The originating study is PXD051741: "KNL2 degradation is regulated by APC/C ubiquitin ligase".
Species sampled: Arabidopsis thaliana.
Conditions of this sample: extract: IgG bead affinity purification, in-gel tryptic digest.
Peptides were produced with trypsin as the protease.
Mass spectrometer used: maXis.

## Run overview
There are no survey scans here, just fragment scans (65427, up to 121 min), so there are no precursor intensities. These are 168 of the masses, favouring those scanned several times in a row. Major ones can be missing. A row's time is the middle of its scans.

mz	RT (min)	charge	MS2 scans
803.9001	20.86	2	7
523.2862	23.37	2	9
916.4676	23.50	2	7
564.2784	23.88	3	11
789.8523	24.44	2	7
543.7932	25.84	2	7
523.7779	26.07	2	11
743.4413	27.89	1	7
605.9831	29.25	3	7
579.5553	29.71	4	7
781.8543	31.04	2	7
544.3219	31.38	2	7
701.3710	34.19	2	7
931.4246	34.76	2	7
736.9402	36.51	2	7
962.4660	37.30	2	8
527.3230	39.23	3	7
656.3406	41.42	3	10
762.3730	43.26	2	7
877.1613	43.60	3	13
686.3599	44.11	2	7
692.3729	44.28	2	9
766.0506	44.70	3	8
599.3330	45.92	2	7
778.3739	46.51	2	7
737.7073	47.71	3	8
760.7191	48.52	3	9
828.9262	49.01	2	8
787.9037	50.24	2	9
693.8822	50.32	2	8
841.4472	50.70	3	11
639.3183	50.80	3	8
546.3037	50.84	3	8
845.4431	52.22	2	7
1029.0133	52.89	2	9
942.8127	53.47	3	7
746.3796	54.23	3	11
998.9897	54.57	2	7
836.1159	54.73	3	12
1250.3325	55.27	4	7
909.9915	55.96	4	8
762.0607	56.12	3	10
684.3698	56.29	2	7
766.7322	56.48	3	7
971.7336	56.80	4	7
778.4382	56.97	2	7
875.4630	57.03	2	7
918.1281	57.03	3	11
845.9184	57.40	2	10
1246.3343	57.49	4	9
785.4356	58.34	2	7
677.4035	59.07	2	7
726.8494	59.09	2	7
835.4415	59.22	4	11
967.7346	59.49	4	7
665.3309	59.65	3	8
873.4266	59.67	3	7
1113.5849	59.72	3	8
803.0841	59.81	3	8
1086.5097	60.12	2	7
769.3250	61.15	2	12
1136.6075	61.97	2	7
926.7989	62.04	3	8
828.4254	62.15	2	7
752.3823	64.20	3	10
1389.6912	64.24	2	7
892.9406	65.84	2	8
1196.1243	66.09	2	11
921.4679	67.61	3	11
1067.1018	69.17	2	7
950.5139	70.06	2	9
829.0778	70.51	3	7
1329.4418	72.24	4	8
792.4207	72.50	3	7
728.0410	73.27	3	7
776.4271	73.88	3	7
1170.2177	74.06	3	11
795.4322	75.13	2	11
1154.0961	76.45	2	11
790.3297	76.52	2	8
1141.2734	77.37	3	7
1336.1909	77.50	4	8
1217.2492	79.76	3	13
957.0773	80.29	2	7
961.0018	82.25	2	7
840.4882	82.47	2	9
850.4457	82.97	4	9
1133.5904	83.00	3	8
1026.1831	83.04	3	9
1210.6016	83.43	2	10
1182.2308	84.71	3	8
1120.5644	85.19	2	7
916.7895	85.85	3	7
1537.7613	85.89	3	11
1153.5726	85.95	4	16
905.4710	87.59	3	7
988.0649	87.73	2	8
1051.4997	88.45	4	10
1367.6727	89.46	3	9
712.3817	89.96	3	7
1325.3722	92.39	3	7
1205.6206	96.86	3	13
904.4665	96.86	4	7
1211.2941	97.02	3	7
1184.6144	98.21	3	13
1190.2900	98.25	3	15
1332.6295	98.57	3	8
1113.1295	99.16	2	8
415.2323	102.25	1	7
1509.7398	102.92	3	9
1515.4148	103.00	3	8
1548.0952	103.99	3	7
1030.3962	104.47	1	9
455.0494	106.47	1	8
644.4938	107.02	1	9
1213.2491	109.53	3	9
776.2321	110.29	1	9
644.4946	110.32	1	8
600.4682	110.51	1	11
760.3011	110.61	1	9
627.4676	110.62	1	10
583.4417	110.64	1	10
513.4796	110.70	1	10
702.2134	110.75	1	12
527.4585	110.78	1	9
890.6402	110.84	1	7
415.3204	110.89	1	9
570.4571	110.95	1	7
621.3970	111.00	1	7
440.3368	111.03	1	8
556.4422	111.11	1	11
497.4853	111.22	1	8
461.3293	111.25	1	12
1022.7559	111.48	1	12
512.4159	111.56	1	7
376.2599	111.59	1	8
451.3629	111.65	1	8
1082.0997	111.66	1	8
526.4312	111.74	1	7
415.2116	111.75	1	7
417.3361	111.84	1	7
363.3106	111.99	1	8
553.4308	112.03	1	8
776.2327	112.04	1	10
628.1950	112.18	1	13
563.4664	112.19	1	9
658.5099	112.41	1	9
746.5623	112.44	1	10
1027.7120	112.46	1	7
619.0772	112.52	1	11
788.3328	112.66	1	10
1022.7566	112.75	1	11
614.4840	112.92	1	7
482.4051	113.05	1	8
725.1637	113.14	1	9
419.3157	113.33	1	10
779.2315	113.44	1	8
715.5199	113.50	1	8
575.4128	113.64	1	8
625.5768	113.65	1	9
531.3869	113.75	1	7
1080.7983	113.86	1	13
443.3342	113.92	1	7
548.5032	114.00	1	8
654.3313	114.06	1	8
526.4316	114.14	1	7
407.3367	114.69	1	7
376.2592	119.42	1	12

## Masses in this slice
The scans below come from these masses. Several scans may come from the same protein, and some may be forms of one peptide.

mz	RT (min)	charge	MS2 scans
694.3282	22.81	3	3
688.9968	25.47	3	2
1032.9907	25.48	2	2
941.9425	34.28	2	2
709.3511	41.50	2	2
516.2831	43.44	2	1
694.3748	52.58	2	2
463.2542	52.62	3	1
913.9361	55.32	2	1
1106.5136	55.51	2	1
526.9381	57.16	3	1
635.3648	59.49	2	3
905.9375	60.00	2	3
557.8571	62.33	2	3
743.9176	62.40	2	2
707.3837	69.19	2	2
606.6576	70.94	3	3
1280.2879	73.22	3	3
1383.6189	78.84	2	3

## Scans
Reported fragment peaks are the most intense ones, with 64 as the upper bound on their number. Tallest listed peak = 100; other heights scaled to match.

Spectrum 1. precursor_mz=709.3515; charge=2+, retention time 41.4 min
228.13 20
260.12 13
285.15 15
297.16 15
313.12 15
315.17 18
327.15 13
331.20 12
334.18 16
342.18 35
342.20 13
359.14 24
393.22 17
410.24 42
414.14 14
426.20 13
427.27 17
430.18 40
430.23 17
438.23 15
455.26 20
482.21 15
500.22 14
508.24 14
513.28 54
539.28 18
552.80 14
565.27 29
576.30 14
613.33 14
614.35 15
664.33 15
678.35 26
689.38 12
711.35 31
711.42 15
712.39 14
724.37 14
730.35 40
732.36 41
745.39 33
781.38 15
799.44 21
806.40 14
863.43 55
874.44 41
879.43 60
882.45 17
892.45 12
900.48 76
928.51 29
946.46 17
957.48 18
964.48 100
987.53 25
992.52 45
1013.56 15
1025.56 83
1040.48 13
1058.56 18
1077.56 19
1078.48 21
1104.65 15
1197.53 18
Fragment ions: -
Possible identities: no confident match
Seems to contain ions of: GGLNITGQLGDVM[Oxidation]K/2 at m/z 709.87, with 228.13 [b(3)], 342.18 [b(4)], 393.22 [y(3)], 455.26 [b(5)], 508.24 [y(4)], 565.27 [y(5)], 613.33 [b(7)], 678.35 [y(6)], 863.43 [y(8)], 964.48 [y(9)], 1077.56 [y(10)]

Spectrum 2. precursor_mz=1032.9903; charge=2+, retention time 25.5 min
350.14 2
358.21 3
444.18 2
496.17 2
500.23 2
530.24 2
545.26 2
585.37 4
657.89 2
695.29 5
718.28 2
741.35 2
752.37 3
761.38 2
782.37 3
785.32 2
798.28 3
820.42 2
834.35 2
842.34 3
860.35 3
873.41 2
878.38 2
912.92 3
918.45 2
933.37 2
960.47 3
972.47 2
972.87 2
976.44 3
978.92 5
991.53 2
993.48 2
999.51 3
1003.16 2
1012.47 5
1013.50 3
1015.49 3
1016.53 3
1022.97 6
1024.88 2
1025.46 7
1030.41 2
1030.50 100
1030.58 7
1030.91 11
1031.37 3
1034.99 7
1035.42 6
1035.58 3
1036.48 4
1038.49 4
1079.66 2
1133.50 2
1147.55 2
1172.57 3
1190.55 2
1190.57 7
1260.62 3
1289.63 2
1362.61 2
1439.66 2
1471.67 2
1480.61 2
Fragment ions: 585.37 [y(6)], 358.21 [y(4)], 1260.62 [y(13)], 999.51 [y(10)], 1480.61 [b(15)]
Possible identities:
* MLAETSATSSSPSDDVKPGGK [0.60]
From: Dihydroorotate dehydrogenase (quinone), mitochondrial (PYRD, P32746), if the peptide is right

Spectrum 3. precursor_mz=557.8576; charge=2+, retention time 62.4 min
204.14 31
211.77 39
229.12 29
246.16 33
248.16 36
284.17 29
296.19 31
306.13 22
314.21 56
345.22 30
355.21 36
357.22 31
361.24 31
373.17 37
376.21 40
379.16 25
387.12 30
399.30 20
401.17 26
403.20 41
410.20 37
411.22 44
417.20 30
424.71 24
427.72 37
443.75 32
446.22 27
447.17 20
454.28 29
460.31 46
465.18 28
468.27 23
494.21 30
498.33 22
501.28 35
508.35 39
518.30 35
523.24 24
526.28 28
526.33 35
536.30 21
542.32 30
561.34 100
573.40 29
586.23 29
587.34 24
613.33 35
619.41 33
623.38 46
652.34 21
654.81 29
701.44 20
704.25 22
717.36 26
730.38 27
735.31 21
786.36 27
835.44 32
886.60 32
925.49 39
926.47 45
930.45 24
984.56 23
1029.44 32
Fragment ions: 314.21 [a(3)], 460.31 [y(4)], 411.22 [b(4)-H2O], 248.16 [y(2)], 886.60 [y(8)], 361.24 [y(3)], 542.32 [b(5)], 229.12 [b(2)], 573.40 [y(5)]
Possible identities:
* IDLSLLVITK [0.99]
From: DNA polymerase delta catalytic subunit (POLD1, Q9LVN7)

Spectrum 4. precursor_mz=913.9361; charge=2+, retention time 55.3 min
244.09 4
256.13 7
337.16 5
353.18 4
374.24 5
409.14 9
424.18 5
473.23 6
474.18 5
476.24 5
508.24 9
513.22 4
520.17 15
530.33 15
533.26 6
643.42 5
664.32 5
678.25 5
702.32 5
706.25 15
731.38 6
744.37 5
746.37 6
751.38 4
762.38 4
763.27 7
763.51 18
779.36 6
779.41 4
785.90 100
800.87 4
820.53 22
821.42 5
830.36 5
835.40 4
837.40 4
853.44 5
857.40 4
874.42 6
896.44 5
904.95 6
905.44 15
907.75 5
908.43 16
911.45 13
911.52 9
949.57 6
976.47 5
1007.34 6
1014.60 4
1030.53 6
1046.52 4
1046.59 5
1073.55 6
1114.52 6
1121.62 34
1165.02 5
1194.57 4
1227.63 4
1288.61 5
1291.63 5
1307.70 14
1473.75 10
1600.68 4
Fragment ions: 1121.62 [y(11)], 820.53 [y(8)], 763.51 [y(7)], 706.25 [b(5)], 520.17 [b(4)], 1307.70 [y(12)], 763.27 [b(6)], 949.57 [y(9)], 1007.34 [b(8)], 1046.59 [y(10)-H2O]
Possible identities:
* DEM[Oxidation]QWGDEGPPPLLVK [0.90]
From: Dihydroorotate dehydrogenase (quinone), mitochondrial (PYRD, P32746)

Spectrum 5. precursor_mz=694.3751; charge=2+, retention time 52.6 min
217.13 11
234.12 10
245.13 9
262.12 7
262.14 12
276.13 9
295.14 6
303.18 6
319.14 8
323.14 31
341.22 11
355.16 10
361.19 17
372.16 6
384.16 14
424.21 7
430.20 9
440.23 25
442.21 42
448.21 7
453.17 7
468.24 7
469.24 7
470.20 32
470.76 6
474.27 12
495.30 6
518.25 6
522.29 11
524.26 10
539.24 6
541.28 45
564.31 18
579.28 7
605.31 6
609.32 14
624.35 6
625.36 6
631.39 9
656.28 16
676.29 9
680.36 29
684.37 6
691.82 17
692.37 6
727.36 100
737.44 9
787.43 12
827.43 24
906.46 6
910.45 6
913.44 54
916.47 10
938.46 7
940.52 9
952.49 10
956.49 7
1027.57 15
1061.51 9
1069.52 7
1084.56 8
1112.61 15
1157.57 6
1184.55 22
Fragment ions: 1112.61 [y(9)], 474.27 [y(8)-H2O^2+], 276.13 [b(2)], 737.44 [y(6)], 624.35 [y(5)]
Possible identities:
* FQFDLIQAIHR [0.90]
From: DNA polymerase delta catalytic subunit (POLD1, Q9LVN7)

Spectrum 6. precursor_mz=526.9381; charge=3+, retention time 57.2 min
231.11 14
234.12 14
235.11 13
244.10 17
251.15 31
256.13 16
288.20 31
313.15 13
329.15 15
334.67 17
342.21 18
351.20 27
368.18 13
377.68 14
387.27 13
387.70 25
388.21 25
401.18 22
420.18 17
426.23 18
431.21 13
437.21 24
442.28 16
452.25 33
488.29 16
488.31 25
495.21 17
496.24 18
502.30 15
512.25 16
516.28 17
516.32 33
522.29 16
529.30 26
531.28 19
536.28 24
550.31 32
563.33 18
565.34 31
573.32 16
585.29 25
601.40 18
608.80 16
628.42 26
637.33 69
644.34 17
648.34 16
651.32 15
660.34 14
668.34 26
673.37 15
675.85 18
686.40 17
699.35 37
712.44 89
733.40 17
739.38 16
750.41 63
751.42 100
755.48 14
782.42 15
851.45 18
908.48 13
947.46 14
Fragment ions: 751.42 [y(6)], 699.35 [b(6)], 452.25 [y(4)], 251.15 [b(2)], 565.34 [y(5)], 351.20 [y(3)], 536.28 [b(5)], 733.40 [y(6)-H2O]
Possible identities:
* LHLGDYEWLTFGK [0.99]
From: Long chain acyl-CoA synthetase 9, chloroplastic (LACS9, Q9CAP8)

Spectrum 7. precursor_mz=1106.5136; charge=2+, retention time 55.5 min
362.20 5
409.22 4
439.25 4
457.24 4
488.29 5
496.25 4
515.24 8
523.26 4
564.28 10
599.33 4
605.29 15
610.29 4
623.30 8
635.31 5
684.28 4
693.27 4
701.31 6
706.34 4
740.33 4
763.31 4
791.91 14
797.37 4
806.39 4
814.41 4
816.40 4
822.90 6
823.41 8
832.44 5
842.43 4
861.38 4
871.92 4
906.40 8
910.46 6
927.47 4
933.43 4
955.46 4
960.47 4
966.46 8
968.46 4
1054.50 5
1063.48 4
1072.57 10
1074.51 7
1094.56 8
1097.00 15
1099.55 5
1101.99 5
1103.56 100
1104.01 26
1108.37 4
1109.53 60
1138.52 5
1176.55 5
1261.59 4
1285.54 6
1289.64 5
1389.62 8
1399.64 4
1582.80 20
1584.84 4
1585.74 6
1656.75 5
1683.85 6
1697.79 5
Fragment ions: 966.46 [y(8)], 515.24 [b(5)], 1074.51 [b(10)], 1285.54 [y(11)], 701.31 [b(7)], 910.46 [b(9)-NH3], 1138.52 [y(10)], 1697.79 [y(15)], 927.47 [b(9)], 797.37 [b(8)-NH3], 610.29 [y(5)], 1063.48 [y(9)-H2O], 684.28 [b(7)-NH3], 496.25 [y(4)], 409.22 [y(3)]
Possible identities:
* SAENLGELLM[Oxidation]GDQIDNSAYR [0.90]
From: Transmembrane 9 superfamily member 12 (TMN12, F4JRE0)

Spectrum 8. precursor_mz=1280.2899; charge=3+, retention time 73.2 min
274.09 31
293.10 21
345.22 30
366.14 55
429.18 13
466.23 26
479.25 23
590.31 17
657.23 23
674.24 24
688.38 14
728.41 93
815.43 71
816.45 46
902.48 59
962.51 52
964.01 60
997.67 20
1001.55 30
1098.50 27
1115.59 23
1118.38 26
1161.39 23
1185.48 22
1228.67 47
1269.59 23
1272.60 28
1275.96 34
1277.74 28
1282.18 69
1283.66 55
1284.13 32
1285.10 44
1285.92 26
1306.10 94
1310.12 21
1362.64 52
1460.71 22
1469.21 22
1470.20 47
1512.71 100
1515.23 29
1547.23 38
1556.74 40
Fragment ions: 1512.71 [b(28)^2+], 1306.10 [b(24)^2+], 728.41 [y(7)], 815.43 [y(8)], 902.48 [y(9)], 1362.64 [b(25)^2+], 1228.67 [y(12)], 1547.23 [b(29)-H2O^2+], 345.22 [y(3)], 1001.55 [y(10)], 1115.59 [y(11)], 1469.21 [b(27)^2+], 1460.71 [b(27)-NH3^2+]
Possible identities:
* TSEDAAADYVQGVHNLSQYADYLVINVSSPNTAGLR [0.60]
From: Dihydroorotate dehydrogenase (quinone), mitochondrial (PYRD, P32746), if the peptide is right

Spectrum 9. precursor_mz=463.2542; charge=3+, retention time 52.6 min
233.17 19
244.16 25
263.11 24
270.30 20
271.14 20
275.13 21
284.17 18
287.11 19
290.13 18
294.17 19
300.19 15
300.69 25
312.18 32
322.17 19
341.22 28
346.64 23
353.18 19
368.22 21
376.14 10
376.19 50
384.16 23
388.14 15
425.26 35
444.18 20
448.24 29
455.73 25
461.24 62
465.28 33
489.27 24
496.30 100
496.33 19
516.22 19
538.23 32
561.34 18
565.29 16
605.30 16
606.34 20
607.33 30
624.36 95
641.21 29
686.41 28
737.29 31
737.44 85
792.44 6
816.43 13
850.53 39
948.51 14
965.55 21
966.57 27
Fragment ions: 496.30 [y(4)], 624.36 [y(5)], 737.44 [y(6)], 376.19 [FDL internal], 850.53 [y(7)], 425.26 [y(3)], 538.23 [b(4)], 312.18 [y(2)], 607.33 [b(10)^2+], 489.27 [FDLI internal], 965.55 [y(8)], 294.17 [y(2)-H2O], 948.51 [y(8)-NH3]
Possible identities:
* FQFDLIQAIHR [0.99]
From: DNA polymerase delta catalytic subunit (POLD1, Q9LVN7)

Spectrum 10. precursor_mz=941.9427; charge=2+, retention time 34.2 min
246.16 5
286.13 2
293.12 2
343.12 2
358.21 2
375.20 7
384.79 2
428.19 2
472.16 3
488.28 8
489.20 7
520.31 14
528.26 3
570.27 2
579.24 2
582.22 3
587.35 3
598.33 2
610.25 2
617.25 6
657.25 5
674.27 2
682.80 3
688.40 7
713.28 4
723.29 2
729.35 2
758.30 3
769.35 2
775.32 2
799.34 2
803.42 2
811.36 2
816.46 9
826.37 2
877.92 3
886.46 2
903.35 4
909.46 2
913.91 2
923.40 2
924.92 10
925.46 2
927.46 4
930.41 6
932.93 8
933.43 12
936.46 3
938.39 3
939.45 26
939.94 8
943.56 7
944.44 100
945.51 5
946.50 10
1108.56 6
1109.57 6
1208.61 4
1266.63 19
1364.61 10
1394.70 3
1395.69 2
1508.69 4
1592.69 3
Fragment ions: 1266.63 [y(12)], 933.43 [parent-NH3^2+], 816.46 [y(8)], 932.93 [parent-H2O^2+], 488.28 [y(4)], 375.20 [y(3)], 489.20 [b(5)], 688.40 [y(6)], 617.25 [b(6)], 1108.56 [y(10)], 246.16 [y(2)], 945.51 [y(9)], 657.25 [b(7)-NH3], 1508.69 [b(15)], 1394.70 [y(13)], 938.39 [b(9)], 877.92 [y(17)^2+], 587.35 [y(5)], 758.30 [b(8)-NH3], 472.16 [b(5)-NH3], 343.12 [b(4)-NH3], 674.27 [b(7)], 775.32 [b(8)]
Possible identities:
* QSGSEQGTYEGATVLEAR [0.99]
From: DNA polymerase delta catalytic subunit (POLD1, Q9LVN7)

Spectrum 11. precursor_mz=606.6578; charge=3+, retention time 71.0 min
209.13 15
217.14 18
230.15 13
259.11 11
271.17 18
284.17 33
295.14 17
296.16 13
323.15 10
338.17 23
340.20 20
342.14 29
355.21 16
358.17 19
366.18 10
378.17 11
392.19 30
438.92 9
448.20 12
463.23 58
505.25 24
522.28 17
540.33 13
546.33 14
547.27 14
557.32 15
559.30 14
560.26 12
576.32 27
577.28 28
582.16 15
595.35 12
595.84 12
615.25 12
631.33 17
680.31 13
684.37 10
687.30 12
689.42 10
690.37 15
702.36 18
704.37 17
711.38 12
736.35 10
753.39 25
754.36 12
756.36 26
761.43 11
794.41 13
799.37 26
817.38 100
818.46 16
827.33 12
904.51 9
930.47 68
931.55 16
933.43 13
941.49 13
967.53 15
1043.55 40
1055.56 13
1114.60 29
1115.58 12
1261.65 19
Fragment ions: 817.38 [y(7)], 930.47 [y(8)], 463.23 [PFFA internal], 1043.55 [y(9)], 284.17 [y(2)], 1114.60 [y(10)], 576.32 [PFFAL internal], 799.37 [y(7)-H2O], 753.39 [y(13)^2+], 1261.65 [y(11)], 702.36 [y(6)], 704.37 [b(6)], 631.33 [y(5)], 522.28 [y(9)^2+], 355.21 [y(3)], 296.16 [b(3)-NH3], 366.18 [FFA internal]
Possible identities:
* VVNPFFALLDAEFAHK [0.99]
From: Dihydroorotate dehydrogenase (quinone), mitochondrial (PYRD, P32746)

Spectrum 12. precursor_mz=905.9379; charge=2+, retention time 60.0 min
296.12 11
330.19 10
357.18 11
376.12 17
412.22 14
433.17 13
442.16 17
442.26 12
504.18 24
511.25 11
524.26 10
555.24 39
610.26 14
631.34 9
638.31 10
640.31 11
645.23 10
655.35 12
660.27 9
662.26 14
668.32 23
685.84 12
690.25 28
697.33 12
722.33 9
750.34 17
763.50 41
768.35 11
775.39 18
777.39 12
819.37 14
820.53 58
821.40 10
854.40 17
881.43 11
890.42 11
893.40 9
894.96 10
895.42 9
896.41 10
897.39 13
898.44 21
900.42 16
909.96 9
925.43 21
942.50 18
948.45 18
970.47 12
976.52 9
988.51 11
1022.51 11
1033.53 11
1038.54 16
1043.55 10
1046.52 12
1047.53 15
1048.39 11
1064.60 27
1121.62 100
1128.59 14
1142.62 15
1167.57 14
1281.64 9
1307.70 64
Relative to scan 4, the neutral mass is about 16.00 Da lighter. The peaks in common include scan 4's y(7), y(8), y(11) and y(12). Shifted by that mass: that scan's b(4) to 504.18, b(5) to 690.25.
Fragment ions: 1121.62 [y(11)], 1307.70 [y(12)], 820.53 [y(8)], 763.50 [y(7)], 690.25 [b(5)], 1064.60 [y(10)], 504.18 [b(4)], 775.39 [y(14)-NH3^2+], 376.12 [b(3)], 662.26 [a(5)]
Possible identities:
* DEMQWGDEGPPPLLVK [0.90]
From: Dihydroorotate dehydrogenase (quinone), mitochondrial (PYRD, P32746)

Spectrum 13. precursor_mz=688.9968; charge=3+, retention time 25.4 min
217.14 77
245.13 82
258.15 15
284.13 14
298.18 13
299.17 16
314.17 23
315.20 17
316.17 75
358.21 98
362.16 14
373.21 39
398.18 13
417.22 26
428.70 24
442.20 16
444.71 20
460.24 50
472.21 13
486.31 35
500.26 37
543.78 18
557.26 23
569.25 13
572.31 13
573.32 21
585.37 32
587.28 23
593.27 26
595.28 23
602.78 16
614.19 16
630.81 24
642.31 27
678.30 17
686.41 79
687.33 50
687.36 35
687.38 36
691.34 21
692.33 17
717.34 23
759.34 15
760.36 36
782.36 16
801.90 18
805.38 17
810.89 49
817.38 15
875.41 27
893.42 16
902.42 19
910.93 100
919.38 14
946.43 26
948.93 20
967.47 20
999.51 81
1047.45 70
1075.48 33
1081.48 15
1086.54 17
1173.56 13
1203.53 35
Fragment ions: 910.93 [y(19)^2+], 358.21 [y(4)], 245.13 [b(2)], 999.51 [y(10)], 217.14 [a(2)], 316.17 [b(3)], 810.89 [y(17)^2+], 500.26 [y(10)^2+], 760.36 [y(16)^2+], 486.31 [y(5)], 585.37 [y(6)], 642.31 [PSDDVK internal], 875.41 [y(18)^2+], 630.81 [y(13)^2+], 587.28 [y(12)^2+], 314.17 [LAE internal], 967.47 [y(20)^2+], 902.42 [y(19)-NH3^2+], 543.78 [y(11)^2+], 801.90 [y(17)-H2O^2+], 1086.54 [y(11)], 805.38 [b(8)], 1173.56 [y(12)]
Possible identities:
* MLAETSATSSSPSDDVKPGGK [0.99]
From: Dihydroorotate dehydrogenase (quinone), mitochondrial (PYRD, P32746)

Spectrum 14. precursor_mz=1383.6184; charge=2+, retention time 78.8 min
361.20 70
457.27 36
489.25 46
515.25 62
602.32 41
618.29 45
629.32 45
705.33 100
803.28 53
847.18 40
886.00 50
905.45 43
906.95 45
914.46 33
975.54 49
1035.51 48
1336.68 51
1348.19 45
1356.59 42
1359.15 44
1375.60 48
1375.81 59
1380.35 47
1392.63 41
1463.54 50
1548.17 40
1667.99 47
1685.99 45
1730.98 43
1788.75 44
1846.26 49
Fragment ions: -
Possible identities: not identified

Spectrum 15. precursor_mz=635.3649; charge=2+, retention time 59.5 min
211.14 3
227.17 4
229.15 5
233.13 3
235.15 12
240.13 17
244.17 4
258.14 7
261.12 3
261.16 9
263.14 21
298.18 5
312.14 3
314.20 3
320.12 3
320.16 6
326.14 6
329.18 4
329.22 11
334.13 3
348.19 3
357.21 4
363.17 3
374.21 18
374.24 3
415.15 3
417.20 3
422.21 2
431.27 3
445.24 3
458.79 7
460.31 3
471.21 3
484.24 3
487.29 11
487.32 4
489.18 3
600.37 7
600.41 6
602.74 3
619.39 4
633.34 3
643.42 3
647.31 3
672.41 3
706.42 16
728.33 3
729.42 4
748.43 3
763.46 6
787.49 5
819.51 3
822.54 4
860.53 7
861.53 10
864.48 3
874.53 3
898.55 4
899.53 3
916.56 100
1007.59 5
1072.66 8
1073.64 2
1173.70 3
Fragment ions: 263.14 [b(2)], 235.15 [a(2)], 261.16 [y(2)], 860.53 [y(7)], 600.41 [y(5)], 763.46 [y(6)], 1007.59 [y(8)], 487.32 [y(4)], 357.21 [y(3)-NH3], 374.24 [y(3)]
Possible identities:
* VYFPYLLINK [0.99]
From: DNA polymerase delta catalytic subunit (POLD1, Q9LVN7)

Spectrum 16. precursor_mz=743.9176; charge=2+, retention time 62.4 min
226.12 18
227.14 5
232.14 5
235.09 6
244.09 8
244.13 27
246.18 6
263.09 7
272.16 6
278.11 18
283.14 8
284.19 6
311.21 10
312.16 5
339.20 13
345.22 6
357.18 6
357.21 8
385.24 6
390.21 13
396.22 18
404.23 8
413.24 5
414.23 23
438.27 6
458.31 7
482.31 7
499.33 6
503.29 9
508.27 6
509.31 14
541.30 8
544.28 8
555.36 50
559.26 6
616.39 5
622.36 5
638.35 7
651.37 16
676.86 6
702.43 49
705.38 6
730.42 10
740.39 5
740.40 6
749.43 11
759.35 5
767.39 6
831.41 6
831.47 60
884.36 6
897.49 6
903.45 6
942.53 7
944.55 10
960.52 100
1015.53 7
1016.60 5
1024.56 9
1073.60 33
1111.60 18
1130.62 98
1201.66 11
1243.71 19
Fragment ions: 960.52 [y(8)], 1130.62 [y(10)], 831.47 [y(7)], 555.36 [y(5)], 702.43 [y(6)], 1073.60 [y(9)], 244.13 [b(3)], 414.23 [b(5)], 1243.71 [y(11)], 396.22 [b(5)-H2O], 226.12 [b(3)-H2O], 509.31 [b(6)-H2O], 339.20 [b(4)-H2O], 357.21 [b(4)], 458.31 [y(4)], 638.35 [b(7)-H2O], 272.16 [TLG internal], 345.22 [y(3)], 767.39 [b(8)-H2O], 385.24 [TLGI internal], 622.36 [y(11)^2+], 413.24 [LGIE internal], 232.14 [y(2)]
Possible identities:
* AATLGIEEFPLLGR [0.99]
From: DNA polymerase delta catalytic subunit (POLD1, Q9LVN7)
Probably co-isolated: LAVGEALTNLVWAK/2 at m/z 742.93, with 404.23 [y(3)], 541.30 [b(6)], 616.39 [y(5)], 730.42 [y(6)], 944.55 [y(8)], 1201.66 [y(11)]

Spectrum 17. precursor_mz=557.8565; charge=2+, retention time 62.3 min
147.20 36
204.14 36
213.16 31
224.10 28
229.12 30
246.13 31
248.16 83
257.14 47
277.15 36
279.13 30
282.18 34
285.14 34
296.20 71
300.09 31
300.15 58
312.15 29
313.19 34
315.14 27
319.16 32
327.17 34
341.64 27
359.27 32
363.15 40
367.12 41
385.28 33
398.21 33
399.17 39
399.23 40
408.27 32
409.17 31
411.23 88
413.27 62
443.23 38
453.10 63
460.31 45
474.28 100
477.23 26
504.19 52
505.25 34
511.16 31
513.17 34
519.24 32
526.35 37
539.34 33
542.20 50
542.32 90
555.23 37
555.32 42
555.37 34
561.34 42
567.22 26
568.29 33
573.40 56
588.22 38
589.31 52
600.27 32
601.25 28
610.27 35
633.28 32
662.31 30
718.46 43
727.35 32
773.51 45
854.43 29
The same precursor as scan 3 and at about the same time. Shared peaks include that scan's b(2), b(5), y(2), y(4) and y(5).
Fragment ions: 542.32 [b(5)], 411.23 [b(4)-H2O], 248.16 [y(2)], 573.40 [y(5)], 460.31 [y(4)], 773.51 [y(7)], 229.12 [b(2)]
Possible identities:
* IDLSLLVITK [0.95]
From: DNA polymerase delta catalytic subunit (POLD1, Q9LVN7)

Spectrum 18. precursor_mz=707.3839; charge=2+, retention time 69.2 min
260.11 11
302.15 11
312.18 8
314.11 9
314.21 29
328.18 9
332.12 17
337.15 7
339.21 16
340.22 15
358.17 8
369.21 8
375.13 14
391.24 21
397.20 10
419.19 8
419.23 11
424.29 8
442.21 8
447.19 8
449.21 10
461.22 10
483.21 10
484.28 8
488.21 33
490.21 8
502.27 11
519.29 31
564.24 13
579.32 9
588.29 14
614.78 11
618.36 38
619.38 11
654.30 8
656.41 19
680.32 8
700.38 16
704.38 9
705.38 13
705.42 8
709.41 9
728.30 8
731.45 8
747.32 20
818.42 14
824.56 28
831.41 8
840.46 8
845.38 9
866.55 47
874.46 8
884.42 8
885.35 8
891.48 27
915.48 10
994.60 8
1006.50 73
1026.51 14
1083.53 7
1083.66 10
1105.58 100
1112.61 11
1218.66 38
Fragment ions: -
Possible identities: unknown

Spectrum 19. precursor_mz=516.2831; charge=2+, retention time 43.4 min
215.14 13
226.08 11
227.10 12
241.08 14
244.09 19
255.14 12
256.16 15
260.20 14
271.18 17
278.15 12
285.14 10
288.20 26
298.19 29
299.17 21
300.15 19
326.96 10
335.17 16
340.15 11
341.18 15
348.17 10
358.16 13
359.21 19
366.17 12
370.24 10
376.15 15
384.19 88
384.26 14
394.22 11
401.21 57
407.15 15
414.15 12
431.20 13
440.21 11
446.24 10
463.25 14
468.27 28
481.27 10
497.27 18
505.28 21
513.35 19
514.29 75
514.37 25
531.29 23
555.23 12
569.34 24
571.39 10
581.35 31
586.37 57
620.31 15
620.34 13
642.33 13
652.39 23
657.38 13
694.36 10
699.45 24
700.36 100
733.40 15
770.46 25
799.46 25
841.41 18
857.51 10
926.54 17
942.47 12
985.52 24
Fragment ions: 505.28 [y(5)], 299.17 [b(3)], 271.18 [a(3)], 335.17 [y(3)], 620.31 [y(6)], 733.40 [y(7)], 278.15 [y(2)]
Possible identities:
* GLQIDGLGMK [0.65]
From: DNA polymerase delta catalytic subunit (POLD1, Q9LVN7), if the peptide is right

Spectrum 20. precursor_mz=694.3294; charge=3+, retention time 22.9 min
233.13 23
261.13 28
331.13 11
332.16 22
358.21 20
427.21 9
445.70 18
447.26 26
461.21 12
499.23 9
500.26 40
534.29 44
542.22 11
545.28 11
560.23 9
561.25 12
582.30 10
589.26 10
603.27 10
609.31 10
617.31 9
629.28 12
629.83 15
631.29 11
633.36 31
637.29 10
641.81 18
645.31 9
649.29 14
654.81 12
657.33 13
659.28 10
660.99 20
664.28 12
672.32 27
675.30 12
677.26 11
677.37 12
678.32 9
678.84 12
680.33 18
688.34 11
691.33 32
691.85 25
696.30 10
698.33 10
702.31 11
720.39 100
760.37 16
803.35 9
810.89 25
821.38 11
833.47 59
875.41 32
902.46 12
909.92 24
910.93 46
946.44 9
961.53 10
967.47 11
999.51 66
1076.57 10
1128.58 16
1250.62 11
Against scan 13, the neutral mass is about 16.00 Da heavier. The peaks in common include scan 13's y(4), y(10), y(10)^2+, y(16)^2+, y(17)^2+, y(18)^2+ and y(20)^2+. Moved by the same mass: that scan's b(2) to 261.13, b(3) to 332.16, b(8) to 821.38.
Fragment ions: 999.51 [y(10)], 910.93 [b(18)^2+], 500.26 [y(10)^2+], 875.41 [y(18)^2+], 261.13 [b(2)], 672.32 [y(14)-H2O^2+], 810.89 [y(17)^2+], 233.13 [a(2)], 332.16 [b(3)], 358.21 [y(4)], 760.37 [y(16)^2+], 649.29 [b(6)], 461.21 [b(4)], 902.46 [y(9)], 821.38 [b(8)], 702.31 [b(7)-H2O], 967.47 [y(20)^2+], 803.35 [b(8)-H2O], 645.31 [y(20)^3+]
Possible identities:
* M[Oxidation]LAETSATSSSPSDDVKPGGK [0.99]
From: Dihydroorotate dehydrogenase (quinone), mitochondrial (PYRD, P32746)

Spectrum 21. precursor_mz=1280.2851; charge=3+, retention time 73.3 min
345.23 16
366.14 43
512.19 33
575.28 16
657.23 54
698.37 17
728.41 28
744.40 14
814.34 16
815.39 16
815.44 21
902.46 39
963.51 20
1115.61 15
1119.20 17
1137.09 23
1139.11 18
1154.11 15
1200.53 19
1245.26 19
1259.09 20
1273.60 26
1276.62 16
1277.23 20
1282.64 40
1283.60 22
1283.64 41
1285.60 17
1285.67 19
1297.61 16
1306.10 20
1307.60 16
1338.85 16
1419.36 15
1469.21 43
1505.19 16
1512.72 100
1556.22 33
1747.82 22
Fragment ions: 1512.72 [b(28)^2+], 1469.21 [b(27)^2+], 902.46 [y(9)], 1556.22 [b(29)^2+], 728.41 [y(7)], 1747.82 [b(33)^2+], 815.44 [y(8)], 1306.10 [b(24)^2+], 345.23 [y(3)], 1307.60 [b(13)]
Possible identities:
* TSEDAAADYVQGVHNLSQYADYLVINVSSPNTAGLR [0.60]
From: Dihydroorotate dehydrogenase (quinone), mitochondrial (PYRD, P32746), if the peptide is right

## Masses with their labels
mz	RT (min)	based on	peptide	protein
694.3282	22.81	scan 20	M[Oxidation]LAETSATSSSPSDDVKPGGK	PYRD
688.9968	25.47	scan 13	MLAETSATSSSPSDDVKPGGK	PYRD
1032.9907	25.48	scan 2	MLAETSATSSSPSDDVKPGGK (uncertain)	PYRD, if the peptide is right
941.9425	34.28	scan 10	QSGSEQGTYEGATVLEAR	POLD1
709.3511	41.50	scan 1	no label	-
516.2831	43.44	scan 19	GLQIDGLGMK (uncertain)	POLD1, if the peptide is right
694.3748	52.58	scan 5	FQFDLIQAIHR	POLD1
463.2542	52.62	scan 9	FQFDLIQAIHR	POLD1
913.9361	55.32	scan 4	DEM[Oxidation]QWGDEGPPPLLVK	PYRD
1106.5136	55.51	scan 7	SAENLGELLM[Oxidation]GDQIDNSAYR	TMN12
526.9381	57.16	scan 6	LHLGDYEWLTFGK	LACS9
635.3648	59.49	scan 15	VYFPYLLINK	POLD1
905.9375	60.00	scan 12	DEMQWGDEGPPPLLVK	PYRD
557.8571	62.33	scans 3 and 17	IDLSLLVITK	POLD1
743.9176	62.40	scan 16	AATLGIEEFPLLGR	POLD1
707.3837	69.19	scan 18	no label	-
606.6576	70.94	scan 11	VVNPFFALLDAEFAHK	PYRD
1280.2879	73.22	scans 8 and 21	TSEDAAADYVQGVHNLSQYADYLVINVSSPNTAGLR (uncertain)	PYRD, if the peptide is right
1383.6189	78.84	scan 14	no label	-

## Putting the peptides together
- Scans 3, 5, 9, 10, 15, 16 and 17: 5 peptides of DNA polymerase delta catalytic subunit (POLD1, Q9LVN7). These scans cover residues 406-419, 451-461, 571-588, 795-804 and 873-882 of its 1095 residues. Scan 19 may belong here too.
- Scans 4, 11, 12, 13 and 20: 3 peptides of Dihydroorotate dehydrogenase (quinone), mitochondrial (PYRD, P32746). These scans cover residues 87-102, 214-234 and 304-319 of its 460 residues. Scans 2, 8 and 21 may belong here too.